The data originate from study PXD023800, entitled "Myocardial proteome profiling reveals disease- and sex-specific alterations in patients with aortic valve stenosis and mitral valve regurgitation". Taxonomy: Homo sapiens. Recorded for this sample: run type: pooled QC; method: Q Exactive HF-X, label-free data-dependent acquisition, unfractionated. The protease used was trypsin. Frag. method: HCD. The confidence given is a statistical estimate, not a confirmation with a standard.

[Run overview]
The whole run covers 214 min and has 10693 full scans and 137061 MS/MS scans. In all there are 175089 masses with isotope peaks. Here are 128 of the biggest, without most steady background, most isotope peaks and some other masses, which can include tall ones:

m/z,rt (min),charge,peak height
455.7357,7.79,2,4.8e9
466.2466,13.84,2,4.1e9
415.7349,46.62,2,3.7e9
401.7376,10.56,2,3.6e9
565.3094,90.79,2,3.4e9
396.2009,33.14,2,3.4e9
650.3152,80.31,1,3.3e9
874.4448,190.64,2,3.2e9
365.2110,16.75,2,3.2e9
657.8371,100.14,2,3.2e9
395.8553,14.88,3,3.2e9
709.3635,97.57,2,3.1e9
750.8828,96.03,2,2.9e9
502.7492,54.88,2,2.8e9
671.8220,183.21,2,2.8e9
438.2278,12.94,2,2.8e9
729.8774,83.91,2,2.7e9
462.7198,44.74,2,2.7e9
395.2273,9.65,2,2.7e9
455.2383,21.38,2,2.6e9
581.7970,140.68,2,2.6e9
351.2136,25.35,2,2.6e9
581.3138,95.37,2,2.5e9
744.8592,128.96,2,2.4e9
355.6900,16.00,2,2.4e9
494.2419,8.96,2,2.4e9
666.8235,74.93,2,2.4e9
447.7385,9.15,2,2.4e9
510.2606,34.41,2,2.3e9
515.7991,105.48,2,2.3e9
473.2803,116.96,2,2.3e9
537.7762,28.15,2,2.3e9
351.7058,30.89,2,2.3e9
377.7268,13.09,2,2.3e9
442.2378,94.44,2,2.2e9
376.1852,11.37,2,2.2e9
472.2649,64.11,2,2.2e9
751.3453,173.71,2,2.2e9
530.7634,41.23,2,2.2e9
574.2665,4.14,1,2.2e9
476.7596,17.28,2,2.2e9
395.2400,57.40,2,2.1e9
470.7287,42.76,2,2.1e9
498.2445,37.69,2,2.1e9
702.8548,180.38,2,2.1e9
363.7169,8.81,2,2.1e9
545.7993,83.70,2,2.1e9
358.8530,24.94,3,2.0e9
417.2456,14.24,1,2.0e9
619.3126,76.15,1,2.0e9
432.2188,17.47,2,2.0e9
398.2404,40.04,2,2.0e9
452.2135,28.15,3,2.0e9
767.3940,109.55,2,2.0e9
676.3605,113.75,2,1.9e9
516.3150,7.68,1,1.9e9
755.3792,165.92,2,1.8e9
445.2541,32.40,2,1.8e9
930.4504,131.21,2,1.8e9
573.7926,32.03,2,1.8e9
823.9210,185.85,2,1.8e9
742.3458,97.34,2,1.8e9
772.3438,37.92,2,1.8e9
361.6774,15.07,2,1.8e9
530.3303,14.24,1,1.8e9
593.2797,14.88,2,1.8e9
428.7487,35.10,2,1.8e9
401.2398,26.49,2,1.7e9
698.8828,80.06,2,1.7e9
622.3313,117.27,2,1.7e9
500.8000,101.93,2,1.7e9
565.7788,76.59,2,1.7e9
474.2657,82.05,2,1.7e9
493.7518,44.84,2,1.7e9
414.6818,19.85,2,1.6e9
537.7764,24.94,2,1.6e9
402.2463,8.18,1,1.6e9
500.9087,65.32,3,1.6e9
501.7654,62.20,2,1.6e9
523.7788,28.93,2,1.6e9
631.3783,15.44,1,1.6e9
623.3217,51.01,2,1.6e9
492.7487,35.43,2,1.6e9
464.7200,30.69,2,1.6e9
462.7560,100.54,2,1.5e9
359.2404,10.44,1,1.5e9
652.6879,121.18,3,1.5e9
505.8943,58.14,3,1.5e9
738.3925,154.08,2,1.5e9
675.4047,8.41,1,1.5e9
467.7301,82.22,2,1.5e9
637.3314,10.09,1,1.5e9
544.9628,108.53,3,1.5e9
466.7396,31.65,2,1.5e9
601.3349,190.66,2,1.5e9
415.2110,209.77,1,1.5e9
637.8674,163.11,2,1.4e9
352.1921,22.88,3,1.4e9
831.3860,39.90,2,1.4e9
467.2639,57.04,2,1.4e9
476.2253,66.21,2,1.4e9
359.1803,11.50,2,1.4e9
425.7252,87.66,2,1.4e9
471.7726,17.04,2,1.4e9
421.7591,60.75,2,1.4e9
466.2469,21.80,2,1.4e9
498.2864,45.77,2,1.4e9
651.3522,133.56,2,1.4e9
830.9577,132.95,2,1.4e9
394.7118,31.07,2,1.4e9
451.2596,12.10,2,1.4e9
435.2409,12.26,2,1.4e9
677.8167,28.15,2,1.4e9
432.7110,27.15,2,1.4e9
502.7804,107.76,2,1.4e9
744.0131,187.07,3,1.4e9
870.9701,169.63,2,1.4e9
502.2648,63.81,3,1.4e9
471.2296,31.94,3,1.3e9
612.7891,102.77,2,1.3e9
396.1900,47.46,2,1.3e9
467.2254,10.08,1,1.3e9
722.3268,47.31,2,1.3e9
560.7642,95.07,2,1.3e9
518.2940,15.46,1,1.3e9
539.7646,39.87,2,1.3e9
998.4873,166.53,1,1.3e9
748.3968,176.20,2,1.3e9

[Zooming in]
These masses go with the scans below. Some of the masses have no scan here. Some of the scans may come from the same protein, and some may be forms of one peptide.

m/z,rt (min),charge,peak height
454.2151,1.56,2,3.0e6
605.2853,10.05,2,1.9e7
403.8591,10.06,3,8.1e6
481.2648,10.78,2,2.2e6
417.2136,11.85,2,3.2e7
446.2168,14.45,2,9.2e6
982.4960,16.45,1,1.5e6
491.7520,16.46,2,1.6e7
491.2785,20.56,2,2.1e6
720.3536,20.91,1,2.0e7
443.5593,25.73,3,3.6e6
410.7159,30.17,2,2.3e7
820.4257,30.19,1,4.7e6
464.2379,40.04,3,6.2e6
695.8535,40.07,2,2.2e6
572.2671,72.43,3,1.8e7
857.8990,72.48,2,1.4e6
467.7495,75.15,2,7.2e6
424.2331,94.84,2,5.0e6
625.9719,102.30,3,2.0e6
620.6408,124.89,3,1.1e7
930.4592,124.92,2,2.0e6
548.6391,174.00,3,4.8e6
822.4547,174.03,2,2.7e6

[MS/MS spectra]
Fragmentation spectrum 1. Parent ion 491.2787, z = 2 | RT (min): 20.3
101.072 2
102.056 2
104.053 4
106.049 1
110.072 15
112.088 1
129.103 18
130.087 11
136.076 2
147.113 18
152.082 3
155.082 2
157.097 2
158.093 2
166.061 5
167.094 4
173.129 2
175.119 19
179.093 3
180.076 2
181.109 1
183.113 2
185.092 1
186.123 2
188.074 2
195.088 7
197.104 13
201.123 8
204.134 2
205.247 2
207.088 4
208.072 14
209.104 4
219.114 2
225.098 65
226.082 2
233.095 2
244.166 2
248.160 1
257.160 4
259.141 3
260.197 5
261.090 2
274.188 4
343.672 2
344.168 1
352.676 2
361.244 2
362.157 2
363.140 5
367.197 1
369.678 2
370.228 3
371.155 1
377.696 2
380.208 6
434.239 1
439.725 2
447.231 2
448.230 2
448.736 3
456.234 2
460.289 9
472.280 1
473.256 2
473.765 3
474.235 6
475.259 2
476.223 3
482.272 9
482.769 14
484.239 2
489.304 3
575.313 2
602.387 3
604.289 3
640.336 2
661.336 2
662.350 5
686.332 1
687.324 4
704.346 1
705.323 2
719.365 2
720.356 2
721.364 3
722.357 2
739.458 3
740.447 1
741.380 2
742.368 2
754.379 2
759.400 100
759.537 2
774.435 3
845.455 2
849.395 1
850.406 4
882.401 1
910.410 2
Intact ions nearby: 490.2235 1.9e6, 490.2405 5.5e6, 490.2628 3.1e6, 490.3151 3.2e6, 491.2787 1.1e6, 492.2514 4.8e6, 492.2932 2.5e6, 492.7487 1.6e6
Peptide call: QNHIQTLK [0.99]
Source protein: Dystrophin (DMD, P11532)
Ions assigned: 225.098 is b_2-H2O, 129.103 is y_1-H2O, 147.113 is y_1, 110.072 is imm. H, 482.769 is parent-NH3^2, 130.087 is y_1-NH3, 482.272 is parent-H2O^2, 260.197 is y_2, 363.140 is b_3-NH3, 602.387 is y_5, 370.228 is y_6^2, 604.289 is b_5-NH3, 489.304 is y_4, 476.223 is b_4-NH3, 226.082 is b_2-NH3, 361.244 is y_3, 101.072 is a_1, 362.157 is b_3-H2O, 352.676 is b_6-H2O^2, 722.357 is b_6, 472.280 is y_4-NH3, 704.346 is b_6-H2O

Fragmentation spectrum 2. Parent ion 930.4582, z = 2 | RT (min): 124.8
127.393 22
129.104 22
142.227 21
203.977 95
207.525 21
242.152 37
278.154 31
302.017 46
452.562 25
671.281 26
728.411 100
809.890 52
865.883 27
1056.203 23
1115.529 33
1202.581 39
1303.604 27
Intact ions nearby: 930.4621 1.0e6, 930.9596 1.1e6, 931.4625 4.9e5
Peptide call: IQSDLTSHEISLEEMK [0.90]
Source protein: Dystrophin (DMD, P11532)
Ions assigned: 809.890 is y_14^2, 1202.581 is y_10, 242.152 is b_2, 278.154 is y_2, 129.104 is y_1-H2O

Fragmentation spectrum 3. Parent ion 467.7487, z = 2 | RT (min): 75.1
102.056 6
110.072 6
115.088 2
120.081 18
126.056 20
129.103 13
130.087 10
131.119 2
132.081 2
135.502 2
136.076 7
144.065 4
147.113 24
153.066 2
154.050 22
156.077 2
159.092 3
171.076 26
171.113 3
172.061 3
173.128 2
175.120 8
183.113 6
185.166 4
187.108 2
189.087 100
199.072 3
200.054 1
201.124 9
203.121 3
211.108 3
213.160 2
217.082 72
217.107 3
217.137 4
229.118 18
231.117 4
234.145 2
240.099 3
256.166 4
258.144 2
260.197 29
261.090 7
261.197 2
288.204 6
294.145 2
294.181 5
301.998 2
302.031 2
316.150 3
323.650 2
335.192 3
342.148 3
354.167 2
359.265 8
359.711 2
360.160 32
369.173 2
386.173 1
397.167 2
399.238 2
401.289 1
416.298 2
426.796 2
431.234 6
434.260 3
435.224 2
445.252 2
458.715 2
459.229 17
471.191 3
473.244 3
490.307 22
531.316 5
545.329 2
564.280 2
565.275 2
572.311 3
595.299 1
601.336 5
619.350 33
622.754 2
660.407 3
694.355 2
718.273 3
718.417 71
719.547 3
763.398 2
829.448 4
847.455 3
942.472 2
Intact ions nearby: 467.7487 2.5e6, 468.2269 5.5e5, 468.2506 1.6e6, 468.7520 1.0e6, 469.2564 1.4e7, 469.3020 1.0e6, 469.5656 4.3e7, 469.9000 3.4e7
Peptide call: SEVEMVIK [0.99]
Source protein: Dystrophin (DMD, P11532)
Ions assigned: 189.087 is a_2, 217.082 is b_2, 718.417 is y_6, 619.350 is y_5, 360.160 is internal VEM, 260.197 is y_2, 147.113 is y_1, 490.307 is y_4, 229.118 is internal EV, 459.229 is internal VEMV, 129.103 is y_1-H2O, 130.087 is y_1-NH3, 201.124 is internal EV-CO, 359.265 is y_3, 261.090 is internal EM, 102.056 is imm. E, 601.336 is y_5-H2O, 185.166 is internal VI-CO, 829.448 is y_7-H2O, 231.117 is internal MV, 211.108 is internal EV-H2O, 473.244 is internal EMVI, 342.148 is internal VEM-H2O, 847.455 is y_7, 199.072 is b_2-H2O, 316.150 is b_3, 203.121 is internal MV-CO, 359.711 is y_6^2, 213.160 is internal VI

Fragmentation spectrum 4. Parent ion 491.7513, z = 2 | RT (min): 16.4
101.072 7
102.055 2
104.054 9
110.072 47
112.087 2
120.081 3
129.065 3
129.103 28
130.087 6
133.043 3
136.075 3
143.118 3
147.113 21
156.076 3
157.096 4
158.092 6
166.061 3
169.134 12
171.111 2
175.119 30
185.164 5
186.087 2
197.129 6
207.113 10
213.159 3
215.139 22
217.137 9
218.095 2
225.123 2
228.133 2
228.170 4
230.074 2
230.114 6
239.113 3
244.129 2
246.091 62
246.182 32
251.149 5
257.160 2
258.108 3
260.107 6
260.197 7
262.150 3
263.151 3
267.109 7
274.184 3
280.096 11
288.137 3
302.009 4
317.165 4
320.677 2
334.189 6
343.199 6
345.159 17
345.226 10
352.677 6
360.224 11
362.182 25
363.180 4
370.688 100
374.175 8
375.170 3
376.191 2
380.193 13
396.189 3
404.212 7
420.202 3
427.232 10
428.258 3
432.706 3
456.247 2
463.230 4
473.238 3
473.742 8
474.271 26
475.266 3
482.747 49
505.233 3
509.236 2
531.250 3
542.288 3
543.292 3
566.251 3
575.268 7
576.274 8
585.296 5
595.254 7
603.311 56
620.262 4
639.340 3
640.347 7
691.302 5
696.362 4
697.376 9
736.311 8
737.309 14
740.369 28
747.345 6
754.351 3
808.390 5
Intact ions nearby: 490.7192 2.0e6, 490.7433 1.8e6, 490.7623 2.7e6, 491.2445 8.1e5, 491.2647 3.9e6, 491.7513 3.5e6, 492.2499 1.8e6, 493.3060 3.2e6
Peptide call: ELHEEAVR [0.99]
Source protein: Dystrophin (DMD, P11532)
Ions assigned: 370.688 is y_6^2, 603.311 is y_5, 482.747 is parent-H2O^2, 110.072 is imm. H, 175.119 is y_1, 740.369 is y_6, 474.271 is y_4, 362.182 is b_3-H2O, 215.139 is a_2, 380.193 is b_3, 427.232 is y_7^2, 345.226 is y_3, 267.109 is internal HE, 158.092 is y_1-NH3, 808.390 is b_7, 585.296 is y_5-H2O, 251.149 is internal LH, 691.302 is b_6-H2O, 239.113 is internal HE-CO, 274.184 is y_2, 143.118 is internal AV-CO, 225.123 is b_2-H2O, 257.160 is y_2-NH3, 102.055 is a_1, 171.111 is internal AV, 112.087 is imm. R-NH3, 509.236 is b_4

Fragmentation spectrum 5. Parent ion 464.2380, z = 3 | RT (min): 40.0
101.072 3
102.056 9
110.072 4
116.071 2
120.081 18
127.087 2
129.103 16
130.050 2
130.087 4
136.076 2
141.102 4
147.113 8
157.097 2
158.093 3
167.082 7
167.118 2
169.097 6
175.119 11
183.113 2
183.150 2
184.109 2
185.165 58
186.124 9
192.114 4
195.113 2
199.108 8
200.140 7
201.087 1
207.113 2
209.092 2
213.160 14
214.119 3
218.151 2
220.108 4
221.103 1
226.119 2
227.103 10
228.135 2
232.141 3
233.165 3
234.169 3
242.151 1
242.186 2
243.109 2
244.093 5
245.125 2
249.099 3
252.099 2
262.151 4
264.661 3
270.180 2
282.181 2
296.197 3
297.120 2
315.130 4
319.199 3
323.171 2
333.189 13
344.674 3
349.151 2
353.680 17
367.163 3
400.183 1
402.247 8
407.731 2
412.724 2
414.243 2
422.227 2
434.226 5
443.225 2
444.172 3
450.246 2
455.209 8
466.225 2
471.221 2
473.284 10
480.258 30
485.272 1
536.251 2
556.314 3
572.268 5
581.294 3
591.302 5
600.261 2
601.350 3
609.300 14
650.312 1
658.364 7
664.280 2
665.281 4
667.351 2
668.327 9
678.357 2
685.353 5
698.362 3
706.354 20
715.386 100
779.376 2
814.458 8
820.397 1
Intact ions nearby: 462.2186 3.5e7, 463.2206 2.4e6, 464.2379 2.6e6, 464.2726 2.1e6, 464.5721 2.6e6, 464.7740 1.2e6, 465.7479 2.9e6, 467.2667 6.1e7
Peptide call: IKNEAEPEFASR [0.99]
Source protein: Dystrophin (DMD, P11532)
Ions assigned: 480.258 is y_4, 706.354 is y_6, 120.081 is imm. F, 353.680 is y_6^2, 609.300 is y_5, 333.189 is y_3, 175.119 is y_1, 668.327 is b_6-NH3, 102.056 is imm. E, 685.353 is b_6, 315.130 is internal NEA, 262.151 is y_2, 344.674 is y_6-H2O^2, 444.172 is internal NEAE, 556.314 is b_5, 158.093 is y_1-NH3, 443.225 is internal KNEA, 245.125 is y_2-NH3, 242.186 is b_2, 297.120 is internal NEA-H2O, 485.272 is b_4
Probable co-eluting peptide: LVGGQAGLGR (2+, m/z 464.27): 213.160 is b_2, 232.141 is y_2, 270.180 is b_3, 402.247 is y_4, 473.284 is y_5, 658.364 is y_7, 715.386 is y_8, 814.458 is y_9

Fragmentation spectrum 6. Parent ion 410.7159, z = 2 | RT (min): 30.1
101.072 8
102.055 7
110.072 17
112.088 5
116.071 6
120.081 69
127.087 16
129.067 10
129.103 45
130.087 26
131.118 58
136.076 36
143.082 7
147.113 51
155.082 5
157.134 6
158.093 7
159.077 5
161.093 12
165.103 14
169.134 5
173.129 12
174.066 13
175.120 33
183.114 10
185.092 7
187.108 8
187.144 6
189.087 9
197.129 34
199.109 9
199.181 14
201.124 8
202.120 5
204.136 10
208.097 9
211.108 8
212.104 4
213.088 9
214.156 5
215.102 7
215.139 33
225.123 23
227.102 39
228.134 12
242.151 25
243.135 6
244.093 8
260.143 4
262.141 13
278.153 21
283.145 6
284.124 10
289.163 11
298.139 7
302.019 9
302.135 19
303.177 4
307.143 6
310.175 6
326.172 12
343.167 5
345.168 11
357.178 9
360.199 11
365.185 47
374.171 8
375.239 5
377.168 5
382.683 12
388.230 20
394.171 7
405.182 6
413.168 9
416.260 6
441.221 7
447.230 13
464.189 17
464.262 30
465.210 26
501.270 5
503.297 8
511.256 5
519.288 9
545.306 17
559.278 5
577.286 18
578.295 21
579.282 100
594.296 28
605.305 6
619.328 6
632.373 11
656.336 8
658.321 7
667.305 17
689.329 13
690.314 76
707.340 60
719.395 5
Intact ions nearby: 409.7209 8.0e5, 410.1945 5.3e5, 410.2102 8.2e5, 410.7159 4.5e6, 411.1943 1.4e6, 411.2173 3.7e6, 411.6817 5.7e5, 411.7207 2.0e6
Peptide call: LQDVSMK [0.99]
Source protein: Dystrophin (DMD, P11532)
Ions assigned: 579.282 is y_5, 690.314 is y_6-NH3, 707.340 is y_6, 147.113 is y_1, 365.185 is y_3, 129.103 is y_1-H2O, 130.087 is y_1-NH3, 242.151 is b_2, 225.123 is b_2-NH3, 278.153 is y_2, 302.135 is internal DVS, 689.329 is y_6-H2O, 447.230 is y_4-NH3, 345.168 is y_6-H2O^2, 284.124 is internal DVS-H2O, 357.178 is b_3, 101.072 is imm. Q, 214.156 is a_2, 260.143 is y_2-H2O

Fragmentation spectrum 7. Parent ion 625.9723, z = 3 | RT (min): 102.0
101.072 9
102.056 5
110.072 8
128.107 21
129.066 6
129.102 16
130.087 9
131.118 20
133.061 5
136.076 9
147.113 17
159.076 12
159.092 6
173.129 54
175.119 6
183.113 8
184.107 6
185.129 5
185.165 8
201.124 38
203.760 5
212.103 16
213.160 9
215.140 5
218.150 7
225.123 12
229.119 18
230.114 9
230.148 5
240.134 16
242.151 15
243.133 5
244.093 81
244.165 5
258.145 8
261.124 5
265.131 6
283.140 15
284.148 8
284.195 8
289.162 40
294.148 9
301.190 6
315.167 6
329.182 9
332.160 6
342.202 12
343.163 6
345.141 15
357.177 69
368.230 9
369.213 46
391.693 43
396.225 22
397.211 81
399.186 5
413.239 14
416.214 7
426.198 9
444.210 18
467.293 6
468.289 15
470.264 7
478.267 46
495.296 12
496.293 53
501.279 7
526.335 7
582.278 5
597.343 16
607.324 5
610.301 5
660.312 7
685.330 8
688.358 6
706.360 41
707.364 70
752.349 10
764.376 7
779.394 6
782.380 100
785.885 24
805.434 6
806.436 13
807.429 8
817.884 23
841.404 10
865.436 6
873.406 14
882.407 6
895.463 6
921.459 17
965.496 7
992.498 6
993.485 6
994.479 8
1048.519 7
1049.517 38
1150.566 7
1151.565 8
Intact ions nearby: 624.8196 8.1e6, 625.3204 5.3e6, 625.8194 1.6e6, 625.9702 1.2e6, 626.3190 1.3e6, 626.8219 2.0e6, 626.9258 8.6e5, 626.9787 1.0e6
Against scan 2, the neutral mass is about 15.99 Da heavier. Recurring here: scan 2's b_2. Shifted by that mass, divided by the ion's charge: scan 2's y_2 to 294.148, y_14^2 to 817.884.
Peptide call: IQSDLTSHEISLEEM[Oxidation]K [0.90]
Source protein: Dystrophin (DMD, P11532)
Ions assigned: 785.885 is y_14-CH4SO^2, 817.884 is y_14^2, 444.210 is b_4, 147.113 is y_1, 129.102 is y_1-H2O, 242.151 is b_2, 873.406 is y_15-NH3^2, 225.123 is b_2-NH3, 752.349 is y_6, 329.182 is b_3, 426.198 is b_4-H2O, 101.072 is imm. Q, 294.148 is y_2, 130.087 is y_1-NH3, 994.479 is y_8, 110.072 is imm. H, 416.214 is a_4, 660.312 is y_11^2, 301.190 is a_3, 865.436 is y_7, 230.148 is y_2-CH4SO, 102.056 is imm. E
Probable co-eluting peptide: VTGADVPMPYAK (2+, m/z 624.82): 201.124 is b_2, 218.150 is y_2, 258.145 is b_3, 478.267 is y_4, 706.360 is y_6, 805.434 is y_7, 1048.519 is y_10

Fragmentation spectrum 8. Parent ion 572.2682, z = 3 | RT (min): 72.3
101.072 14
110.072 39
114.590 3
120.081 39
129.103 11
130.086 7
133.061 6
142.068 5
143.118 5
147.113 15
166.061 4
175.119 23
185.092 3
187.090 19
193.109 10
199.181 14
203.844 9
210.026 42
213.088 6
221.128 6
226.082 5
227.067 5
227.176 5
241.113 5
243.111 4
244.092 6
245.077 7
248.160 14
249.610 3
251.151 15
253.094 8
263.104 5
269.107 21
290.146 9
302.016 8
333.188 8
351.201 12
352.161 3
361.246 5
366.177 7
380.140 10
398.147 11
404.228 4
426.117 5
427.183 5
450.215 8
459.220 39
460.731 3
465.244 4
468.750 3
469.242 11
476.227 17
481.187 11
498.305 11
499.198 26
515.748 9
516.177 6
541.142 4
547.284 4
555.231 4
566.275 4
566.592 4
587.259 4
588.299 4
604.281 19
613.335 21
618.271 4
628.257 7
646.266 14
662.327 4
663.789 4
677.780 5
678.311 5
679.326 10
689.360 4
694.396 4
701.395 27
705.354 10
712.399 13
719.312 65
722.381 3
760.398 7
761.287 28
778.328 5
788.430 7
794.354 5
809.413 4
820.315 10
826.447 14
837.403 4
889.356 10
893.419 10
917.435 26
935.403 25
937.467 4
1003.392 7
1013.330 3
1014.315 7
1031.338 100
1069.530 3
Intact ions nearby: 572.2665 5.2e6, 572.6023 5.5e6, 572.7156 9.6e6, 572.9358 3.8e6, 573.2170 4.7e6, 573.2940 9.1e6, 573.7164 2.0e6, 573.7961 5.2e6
Peptide call: HMETFDQNVDHITK [0.99]
Source protein: Dystrophin (DMD, P11532)
Ions assigned: 110.072 is imm. H, 120.081 is imm. F, 761.287 is b_6, 499.198 is b_4, 613.335 is y_5, 269.107 is b_2, 147.113 is y_1, 826.447 is y_7, 101.072 is imm. Q, 646.266 is b_5, 248.160 is y_2, 712.399 is y_6, 469.242 is y_8-NH3^2, 398.147 is b_3, 129.103 is y_1-H2O, 498.305 is y_4, 481.187 is b_4-H2O, 380.140 is b_3-H2O, 889.356 is b_7, 366.177 is internal DHI, 130.086 is y_1-NH3, 628.257 is b_5-H2O, 1003.392 is b_8, 677.780 is b_11^2, 241.113 is a_2, 361.246 is y_3, 694.396 is y_6-H2O, 566.592 is parent-NH3^3, 809.413 is y_7-NH3, 937.467 is y_8-NH3, 465.244 is internal VDHI, 618.271 is a_5, 1069.530 is y_9, 468.750 is y_8-H2O^2, 352.161 is internal VDH

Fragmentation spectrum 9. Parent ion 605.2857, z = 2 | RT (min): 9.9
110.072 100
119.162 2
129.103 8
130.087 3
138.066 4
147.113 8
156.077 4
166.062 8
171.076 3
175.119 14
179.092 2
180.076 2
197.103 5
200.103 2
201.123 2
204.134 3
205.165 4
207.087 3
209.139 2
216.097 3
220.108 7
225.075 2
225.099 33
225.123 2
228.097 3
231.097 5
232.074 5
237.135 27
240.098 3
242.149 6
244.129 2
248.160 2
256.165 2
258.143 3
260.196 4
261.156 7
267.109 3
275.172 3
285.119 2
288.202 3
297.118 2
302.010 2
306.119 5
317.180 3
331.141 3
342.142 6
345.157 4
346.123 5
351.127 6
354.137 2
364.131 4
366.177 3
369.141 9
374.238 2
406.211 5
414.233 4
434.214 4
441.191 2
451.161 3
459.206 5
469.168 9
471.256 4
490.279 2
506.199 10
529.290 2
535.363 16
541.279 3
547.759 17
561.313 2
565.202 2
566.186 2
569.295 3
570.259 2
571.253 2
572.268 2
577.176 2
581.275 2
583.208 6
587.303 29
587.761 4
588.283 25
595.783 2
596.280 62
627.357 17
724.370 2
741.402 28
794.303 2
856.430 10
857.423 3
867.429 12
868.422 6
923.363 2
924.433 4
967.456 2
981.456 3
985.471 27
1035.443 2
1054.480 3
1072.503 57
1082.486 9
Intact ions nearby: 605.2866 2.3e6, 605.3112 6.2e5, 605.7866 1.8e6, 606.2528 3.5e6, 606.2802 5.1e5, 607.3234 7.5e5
Peptide call: HSEDNPNQIR [0.99]
Source protein: Dystrophin (DMD, P11532)
Ions assigned: 110.072 is imm. H, 596.280 is parent-H2O^2, 1072.503 is y_9, 225.099 is b_2, 741.402 is y_6, 985.471 is y_8, 627.357 is y_5, 175.119 is y_1, 856.430 is y_7, 469.168 is b_4, 242.149 is internal QI, 583.208 is b_5, 197.103 is a_2, 451.161 is b_4-H2O, 288.202 is y_2, 207.087 is b_2-H2O, 565.202 is b_5-H2O, 354.137 is b_3, 566.186 is b_5-NH3, 967.456 is y_8-H2O, 724.370 is y_6-NH3, 1035.443 is b_9, 794.303 is b_7

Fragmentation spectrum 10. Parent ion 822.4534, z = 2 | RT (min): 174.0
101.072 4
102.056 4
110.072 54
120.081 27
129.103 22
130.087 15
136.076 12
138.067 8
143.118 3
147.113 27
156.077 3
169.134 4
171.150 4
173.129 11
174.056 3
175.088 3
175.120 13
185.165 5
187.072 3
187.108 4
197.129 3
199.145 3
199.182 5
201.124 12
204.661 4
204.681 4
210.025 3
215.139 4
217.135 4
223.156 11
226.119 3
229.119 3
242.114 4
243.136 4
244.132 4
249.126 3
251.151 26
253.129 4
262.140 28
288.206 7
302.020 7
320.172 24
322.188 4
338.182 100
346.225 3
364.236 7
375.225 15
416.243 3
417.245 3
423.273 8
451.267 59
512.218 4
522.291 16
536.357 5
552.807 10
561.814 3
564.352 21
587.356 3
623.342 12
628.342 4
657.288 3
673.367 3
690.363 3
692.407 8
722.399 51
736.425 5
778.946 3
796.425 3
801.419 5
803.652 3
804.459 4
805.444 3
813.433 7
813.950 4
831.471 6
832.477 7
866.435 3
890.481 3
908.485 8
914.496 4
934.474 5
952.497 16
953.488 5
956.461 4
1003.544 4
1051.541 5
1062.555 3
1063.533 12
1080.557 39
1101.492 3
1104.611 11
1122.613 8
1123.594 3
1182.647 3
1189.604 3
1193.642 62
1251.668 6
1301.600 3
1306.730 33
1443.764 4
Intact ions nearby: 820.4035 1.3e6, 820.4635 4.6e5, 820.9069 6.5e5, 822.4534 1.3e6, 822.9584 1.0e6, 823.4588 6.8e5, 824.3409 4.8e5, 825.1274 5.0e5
Peptide call: SLHLIQESLTFIDK [0.99]
Source protein: Dystrophin (DMD, P11532)
Ions assigned: 338.182 is b_3, 1193.642 is y_10, 451.267 is b_4, 110.072 is imm. H, 722.399 is y_12^2, 1080.557 is y_9, 1306.730 is y_11, 262.140 is y_2, 147.113 is y_1, 120.081 is imm. F, 251.151 is internal LH, 320.172 is b_3-H2O, 129.103 is y_1-H2O, 564.352 is b_5, 952.497 is y_8, 522.291 is y_4, 130.087 is y_1-NH3, 375.225 is y_3, 623.342 is y_5, 1063.533 is y_9-NH3, 201.124 is b_2, 173.129 is a_2, 1104.611 is b_10-H2O, 223.156 is internal LH-CO, 552.807 is b_10-H2O^2, 423.273 is a_4, 692.407 is b_6, 1122.613 is b_10, 908.485 is b_8, 364.236 is internal LHL, 1251.668 is b_11-H2O, 536.357 is a_5, 736.425 is y_6, 101.072 is imm. Q, 244.132 is y_2-H2O, 813.950 is parent-NH3^2, 215.139 is internal LT, 102.056 is imm. E, 229.119 is internal ID, 1062.555 is y_9-H2O, 805.444 is y_7-H2O, 778.946 is y_13^2, 561.814 is b_10^2, 249.126 is internal TF, 890.481 is b_8-H2O, 197.129 is internal LT-H2O

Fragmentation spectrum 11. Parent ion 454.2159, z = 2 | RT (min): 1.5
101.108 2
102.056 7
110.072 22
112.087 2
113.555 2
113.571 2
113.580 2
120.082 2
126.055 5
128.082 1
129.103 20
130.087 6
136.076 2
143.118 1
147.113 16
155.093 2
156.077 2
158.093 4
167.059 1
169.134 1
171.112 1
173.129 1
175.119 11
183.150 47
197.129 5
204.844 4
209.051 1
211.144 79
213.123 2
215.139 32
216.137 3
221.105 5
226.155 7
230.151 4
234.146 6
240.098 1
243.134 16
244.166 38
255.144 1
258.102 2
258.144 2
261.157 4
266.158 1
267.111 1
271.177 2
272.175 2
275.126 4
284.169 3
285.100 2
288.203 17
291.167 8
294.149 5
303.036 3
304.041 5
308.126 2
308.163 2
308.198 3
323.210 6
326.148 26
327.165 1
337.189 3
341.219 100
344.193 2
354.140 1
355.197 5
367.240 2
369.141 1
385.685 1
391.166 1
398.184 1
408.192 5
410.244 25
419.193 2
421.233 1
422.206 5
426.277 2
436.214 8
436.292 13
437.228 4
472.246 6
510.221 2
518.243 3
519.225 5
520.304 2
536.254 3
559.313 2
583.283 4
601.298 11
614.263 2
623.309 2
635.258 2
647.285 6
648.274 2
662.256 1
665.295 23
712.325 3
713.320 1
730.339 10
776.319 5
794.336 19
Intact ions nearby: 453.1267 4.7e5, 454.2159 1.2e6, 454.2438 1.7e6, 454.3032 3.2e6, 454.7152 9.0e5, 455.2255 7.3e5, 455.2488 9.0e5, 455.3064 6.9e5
Peptide call: LEEQM[Oxidation]NK [0.99]
Source protein: Dystrophin (DMD, P11532)
Ions assigned: 215.139 is a_2, 665.295 is y_5, 129.103 is y_1-H2O, 794.336 is y_6, 147.113 is y_1, 243.134 is b_2, 601.298 is y_5-CH4SO, 730.339 is y_6-CH4SO, 102.056 is imm. E, 647.285 is y_5-H2O, 130.087 is y_1-NH3, 408.192 is y_3, 776.319 is y_6-H2O, 519.225 is y_4-NH3, 261.157 is y_2, 536.254 is y_4, 518.243 is y_4-H2O, 648.274 is y_5-NH3, 344.193 is y_3-CH4SO, 101.108 is imm. K, 391.166 is y_3-NH3
Probable co-eluting peptide: M[Oxidation]HITDM[Oxidation]K (2+, m/z 454.20): 285.100 is b_2, 294.149 is y_2, 398.184 is b_3, 510.221 is y_4, 614.263 is b_5, 623.309 is y_5

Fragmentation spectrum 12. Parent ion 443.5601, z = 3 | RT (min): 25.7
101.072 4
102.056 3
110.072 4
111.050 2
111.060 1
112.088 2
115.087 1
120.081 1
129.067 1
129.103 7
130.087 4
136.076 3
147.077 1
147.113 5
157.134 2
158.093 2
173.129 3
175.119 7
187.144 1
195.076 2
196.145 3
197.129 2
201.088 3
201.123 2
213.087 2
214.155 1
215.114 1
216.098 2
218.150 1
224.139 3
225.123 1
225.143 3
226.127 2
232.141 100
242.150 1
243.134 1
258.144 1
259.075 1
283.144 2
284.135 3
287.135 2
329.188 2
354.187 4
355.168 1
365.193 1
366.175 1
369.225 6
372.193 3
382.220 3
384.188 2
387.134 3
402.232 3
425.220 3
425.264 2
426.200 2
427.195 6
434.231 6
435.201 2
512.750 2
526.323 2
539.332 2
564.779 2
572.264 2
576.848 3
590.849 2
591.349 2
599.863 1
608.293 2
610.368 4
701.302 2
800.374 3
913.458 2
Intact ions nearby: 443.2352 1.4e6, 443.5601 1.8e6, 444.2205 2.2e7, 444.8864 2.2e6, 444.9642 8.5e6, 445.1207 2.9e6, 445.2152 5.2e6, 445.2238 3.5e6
Peptide call: LSSQLVEHC[Carbamidomethyl]QK [0.90]
Source protein: Dystrophin (DMD, P11532)
Ions assigned: 129.103 is y_1-H2O, 147.113 is y_1, 110.072 is imm. H, 130.087 is y_1-NH3, 101.072 is imm. Q, 102.056 is imm. E, 800.374 is y_6, 173.129 is a_2, 201.123 is b_2, 701.302 is y_5, 608.293 is y_10^2, 913.458 is y_7, 564.779 is y_9^2, 435.201 is y_3, 512.750 is y_8-NH3^2, 572.264 is y_4, 258.144 is y_2-NH3

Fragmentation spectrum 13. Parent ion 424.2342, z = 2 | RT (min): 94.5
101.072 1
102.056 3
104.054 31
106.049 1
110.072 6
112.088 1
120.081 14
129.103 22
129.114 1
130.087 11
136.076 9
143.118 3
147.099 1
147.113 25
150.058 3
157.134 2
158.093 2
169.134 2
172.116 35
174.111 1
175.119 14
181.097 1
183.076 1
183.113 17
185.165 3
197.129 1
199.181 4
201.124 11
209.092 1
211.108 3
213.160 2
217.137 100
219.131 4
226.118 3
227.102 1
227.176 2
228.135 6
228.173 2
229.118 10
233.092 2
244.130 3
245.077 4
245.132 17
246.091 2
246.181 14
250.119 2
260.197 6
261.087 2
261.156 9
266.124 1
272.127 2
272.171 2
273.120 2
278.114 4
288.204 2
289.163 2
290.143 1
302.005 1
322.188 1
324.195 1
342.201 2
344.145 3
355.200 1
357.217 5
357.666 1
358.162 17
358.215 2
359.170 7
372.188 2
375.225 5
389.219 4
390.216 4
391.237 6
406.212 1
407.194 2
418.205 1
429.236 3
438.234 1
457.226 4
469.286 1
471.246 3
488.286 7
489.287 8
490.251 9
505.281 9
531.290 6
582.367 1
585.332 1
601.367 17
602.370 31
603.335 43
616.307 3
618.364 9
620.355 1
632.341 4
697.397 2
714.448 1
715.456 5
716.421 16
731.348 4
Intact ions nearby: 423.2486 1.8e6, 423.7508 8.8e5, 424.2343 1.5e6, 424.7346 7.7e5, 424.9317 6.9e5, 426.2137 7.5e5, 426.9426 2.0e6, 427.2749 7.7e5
Peptide call: MILDEVK [0.99]
Source protein: Dystrophin (DMD, P11532)
Ions assigned: 217.137 is a_2, 603.335 is y_5, 104.054 is imm. M, 147.113 is y_1, 129.103 is y_1-H2O, 245.132 is b_2, 358.162 is internal LDE, 716.421 is y_6, 246.181 is y_2, 130.087 is y_1-NH3, 201.124 is internal LD-CO, 229.118 is internal LD, 490.251 is y_4, 375.225 is y_3, 357.217 is y_3-H2O, 457.226 is internal LDEV, 245.077 is internal DE, 199.181 is internal IL-CO, 102.056 is imm. E, 471.246 is internal ILDE, 344.145 is internal DEV, 358.215 is b_3, 227.176 is internal IL, 228.173 is y_2-H2O, 342.201 is internal ILD

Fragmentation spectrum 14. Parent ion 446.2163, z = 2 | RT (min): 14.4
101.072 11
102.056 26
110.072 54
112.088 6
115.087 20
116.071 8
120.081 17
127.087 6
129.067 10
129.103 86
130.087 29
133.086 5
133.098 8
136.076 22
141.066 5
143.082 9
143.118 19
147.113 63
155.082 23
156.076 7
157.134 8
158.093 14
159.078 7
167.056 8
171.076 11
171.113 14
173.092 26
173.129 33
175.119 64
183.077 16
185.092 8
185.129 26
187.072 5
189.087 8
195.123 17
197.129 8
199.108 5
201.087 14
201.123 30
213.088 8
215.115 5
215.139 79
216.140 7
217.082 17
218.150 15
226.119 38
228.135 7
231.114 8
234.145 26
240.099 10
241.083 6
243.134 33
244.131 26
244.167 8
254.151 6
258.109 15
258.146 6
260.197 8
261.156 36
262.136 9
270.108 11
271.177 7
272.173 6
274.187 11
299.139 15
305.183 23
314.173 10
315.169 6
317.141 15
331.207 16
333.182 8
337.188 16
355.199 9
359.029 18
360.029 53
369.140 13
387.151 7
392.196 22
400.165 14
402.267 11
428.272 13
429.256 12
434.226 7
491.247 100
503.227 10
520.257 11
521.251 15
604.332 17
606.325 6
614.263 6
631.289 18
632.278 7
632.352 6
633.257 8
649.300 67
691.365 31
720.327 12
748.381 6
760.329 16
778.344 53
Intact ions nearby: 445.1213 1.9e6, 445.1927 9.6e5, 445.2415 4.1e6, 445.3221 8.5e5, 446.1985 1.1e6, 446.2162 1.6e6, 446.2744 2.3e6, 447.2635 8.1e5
Compared with scan 11, the neutral mass is about 16.00 Da lighter. The peaks in common include that scan's b_2, y_1 and y_2. Moved by the same mass: scan 11's y_3 to 392.196, y_4 to 520.257, y_5 to 649.300, y_6 to 778.344.
Peptide call: LEEQMNK [0.99]
Source protein: Dystrophin (DMD, P11532)
Ions assigned: 129.103 is y_1-H2O, 215.139 is a_2, 649.300 is y_5, 147.113 is y_1, 778.344 is y_6, 261.156 is y_2, 243.134 is b_2, 130.087 is y_1-NH3, 244.131 is y_2-NH3, 102.056 is imm. E, 392.196 is y_3, 631.289 is y_5-H2O, 760.329 is y_6-H2O, 369.140 is internal EEQ-H2O, 520.257 is y_4, 101.072 is imm. Q, 503.227 is y_4-NH3, 632.278 is y_5-NH3, 387.151 is internal EEQ
Probable co-eluting peptide: EASLGEASK (2+, m/z 446.23): 201.087 is b_2, 234.145 is y_2, 305.183 is y_3, 434.226 is y_4, 491.247 is y_5, 604.332 is y_6, 691.365 is y_7

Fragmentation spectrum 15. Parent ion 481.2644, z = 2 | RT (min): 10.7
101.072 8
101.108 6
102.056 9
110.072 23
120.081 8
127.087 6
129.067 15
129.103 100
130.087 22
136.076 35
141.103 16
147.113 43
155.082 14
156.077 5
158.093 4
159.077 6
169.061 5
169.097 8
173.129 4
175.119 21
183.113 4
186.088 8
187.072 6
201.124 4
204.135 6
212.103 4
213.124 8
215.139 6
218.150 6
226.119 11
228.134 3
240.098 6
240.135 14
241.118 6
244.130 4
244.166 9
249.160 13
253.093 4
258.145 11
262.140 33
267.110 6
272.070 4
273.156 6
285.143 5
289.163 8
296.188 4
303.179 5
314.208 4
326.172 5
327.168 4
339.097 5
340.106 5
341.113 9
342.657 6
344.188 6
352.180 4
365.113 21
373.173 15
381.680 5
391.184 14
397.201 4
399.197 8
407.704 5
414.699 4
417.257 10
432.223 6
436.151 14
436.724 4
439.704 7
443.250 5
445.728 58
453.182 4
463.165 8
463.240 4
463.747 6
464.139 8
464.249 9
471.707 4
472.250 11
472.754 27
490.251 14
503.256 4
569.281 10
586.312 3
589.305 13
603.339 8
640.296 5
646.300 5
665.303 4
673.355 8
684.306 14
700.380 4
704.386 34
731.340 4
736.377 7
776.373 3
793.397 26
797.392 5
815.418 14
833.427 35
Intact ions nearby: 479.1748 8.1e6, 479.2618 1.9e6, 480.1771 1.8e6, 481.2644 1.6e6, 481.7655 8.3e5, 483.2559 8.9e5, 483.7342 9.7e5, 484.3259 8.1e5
Peptide call: KETLVEDK [0.99]
Source protein: Dystrophin (DMD, P11532)
Ions assigned: 129.103 is y_1-H2O, 147.113 is y_1, 833.427 is y_7, 704.386 is y_6, 262.140 is y_2, 472.754 is parent-NH3^2, 130.087 is y_1-NH3, 373.173 is y_3-H2O, 490.251 is y_4, 240.135 is b_2-H2O, 391.184 is y_3, 815.418 is b_7, 258.145 is b_2, 102.056 is imm. E, 603.339 is y_5, 241.118 is b_2-NH3, 101.108 is a_1, 443.250 is internal ETLV, 244.130 is y_2-H2O, 314.208 is internal TLV, 586.312 is y_5-NH3
Probable co-eluting peptide: APGFGDNRK (2+, m/z 481.25): 169.097 is b_2, 226.119 is b_3, 417.257 is y_3, 589.305 is y_5, 736.377 is y_6, 793.397 is y_7

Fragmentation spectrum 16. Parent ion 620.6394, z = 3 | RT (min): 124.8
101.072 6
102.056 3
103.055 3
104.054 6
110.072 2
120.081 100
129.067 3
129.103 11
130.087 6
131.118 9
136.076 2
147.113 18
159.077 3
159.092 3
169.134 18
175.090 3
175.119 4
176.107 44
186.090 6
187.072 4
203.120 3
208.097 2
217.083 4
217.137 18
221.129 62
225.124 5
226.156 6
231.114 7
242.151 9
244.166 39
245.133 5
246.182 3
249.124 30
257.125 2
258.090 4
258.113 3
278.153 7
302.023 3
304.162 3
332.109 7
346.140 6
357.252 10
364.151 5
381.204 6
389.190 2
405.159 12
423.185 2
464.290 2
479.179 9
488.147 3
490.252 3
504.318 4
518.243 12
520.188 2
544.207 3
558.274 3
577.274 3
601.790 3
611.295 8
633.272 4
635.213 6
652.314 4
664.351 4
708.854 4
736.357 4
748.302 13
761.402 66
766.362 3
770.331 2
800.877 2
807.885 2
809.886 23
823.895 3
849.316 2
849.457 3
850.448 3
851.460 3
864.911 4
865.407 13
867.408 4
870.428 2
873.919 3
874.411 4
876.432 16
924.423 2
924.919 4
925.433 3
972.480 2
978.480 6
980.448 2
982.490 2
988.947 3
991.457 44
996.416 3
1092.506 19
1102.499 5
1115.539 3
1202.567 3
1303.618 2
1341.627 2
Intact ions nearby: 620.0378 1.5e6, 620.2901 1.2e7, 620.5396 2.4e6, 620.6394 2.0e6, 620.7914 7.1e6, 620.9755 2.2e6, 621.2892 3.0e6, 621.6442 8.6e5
The same neutral mass as scan 2, at another charge and at about the same time. The peaks in common include that scan's b_2, y_2, y_10 and y_14^2.
Peptide call: IQSDLTSHEISLEEMK [0.98]
Source protein: Dystrophin (DMD, P11532)
Ions assigned: 809.886 is y_14^2, 147.113 is y_1, 865.407 is b_8-NH3, 129.103 is y_1-H2O, 242.151 is b_2, 278.153 is y_2, 104.054 is imm. M, 130.087 is y_1-NH3, 101.072 is imm. Q, 978.480 is y_8, 225.124 is b_2-NH3, 736.357 is y_6, 864.911 is y_15-H2O^2, 708.854 is y_12^2, 652.314 is y_11^2, 558.274 is y_9^2, 766.362 is y_13^2, 601.790 is y_10^2, 1115.539 is y_9, 873.919 is y_15^2, 102.056 is imm. E, 1202.567 is y_10, 800.877 is y_14-H2O^2, 1303.618 is y_11, 389.190 is y_3-H2O, 110.072 is imm. H
Probable co-eluting peptide: FTDDPC[Carbamidomethyl]FLPK (2+, m/z 620.29): 244.166 is y_2, 249.124 is b_2, 357.252 is y_3, 364.151 is b_3, 479.179 is b_4, 504.318 is y_4, 664.351 is y_5, 761.402 is y_6, 876.432 is y_7, 991.457 is y_8, 996.416 is b_8, 1092.506 is y_9

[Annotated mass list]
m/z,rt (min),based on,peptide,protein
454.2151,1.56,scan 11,LEEQM[Oxidation]NK,DMD
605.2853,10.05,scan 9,HSEDNPNQIR,DMD
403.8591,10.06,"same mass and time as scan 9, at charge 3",HSEDNPNQIR,DMD
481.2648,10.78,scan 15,KETLVEDK,DMD
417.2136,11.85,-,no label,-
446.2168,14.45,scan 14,LEEQMNK,DMD
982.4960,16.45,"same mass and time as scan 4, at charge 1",ELHEEAVR,DMD
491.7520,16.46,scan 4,ELHEEAVR,DMD
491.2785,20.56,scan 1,QNHIQTLK,DMD
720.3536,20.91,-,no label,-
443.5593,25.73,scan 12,LSSQLVEHC[Carbamidomethyl]QK,DMD
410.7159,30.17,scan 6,LQDVSMK,DMD
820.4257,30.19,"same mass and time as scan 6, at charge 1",LQDVSMK,DMD
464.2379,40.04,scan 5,IKNEAEPEFASR,DMD
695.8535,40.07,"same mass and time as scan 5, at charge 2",IKNEAEPEFASR,DMD
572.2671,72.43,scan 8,HMETFDQNVDHITK,DMD
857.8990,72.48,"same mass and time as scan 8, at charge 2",HMETFDQNVDHITK,DMD
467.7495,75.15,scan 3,SEVEMVIK,DMD
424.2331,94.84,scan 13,MILDEVK,DMD
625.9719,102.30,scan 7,IQSDLTSHEISLEEM[Oxidation]K,DMD
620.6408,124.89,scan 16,IQSDLTSHEISLEEMK,DMD
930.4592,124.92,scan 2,IQSDLTSHEISLEEMK,DMD
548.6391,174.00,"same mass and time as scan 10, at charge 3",SLHLIQESLTFIDK,DMD
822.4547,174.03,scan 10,SLHLIQESLTFIDK,DMD

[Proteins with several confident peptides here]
- Scans 1, 2, 3, 4, 5, 6, 7, 8, 9, 10, 11, 12, 13, 14, 15 and 16: 13 peptides of Dystrophin (DMD, P11532). These scans cover residues 1032-1049, 1054-1061, 1115-1126, 1315-1324, 1353-1360, 1378-1391, 1413-1428, 1451-1457, 1476-1482, 1517-1524, 1645-1652 and 1680-1693 of its 3685 residues.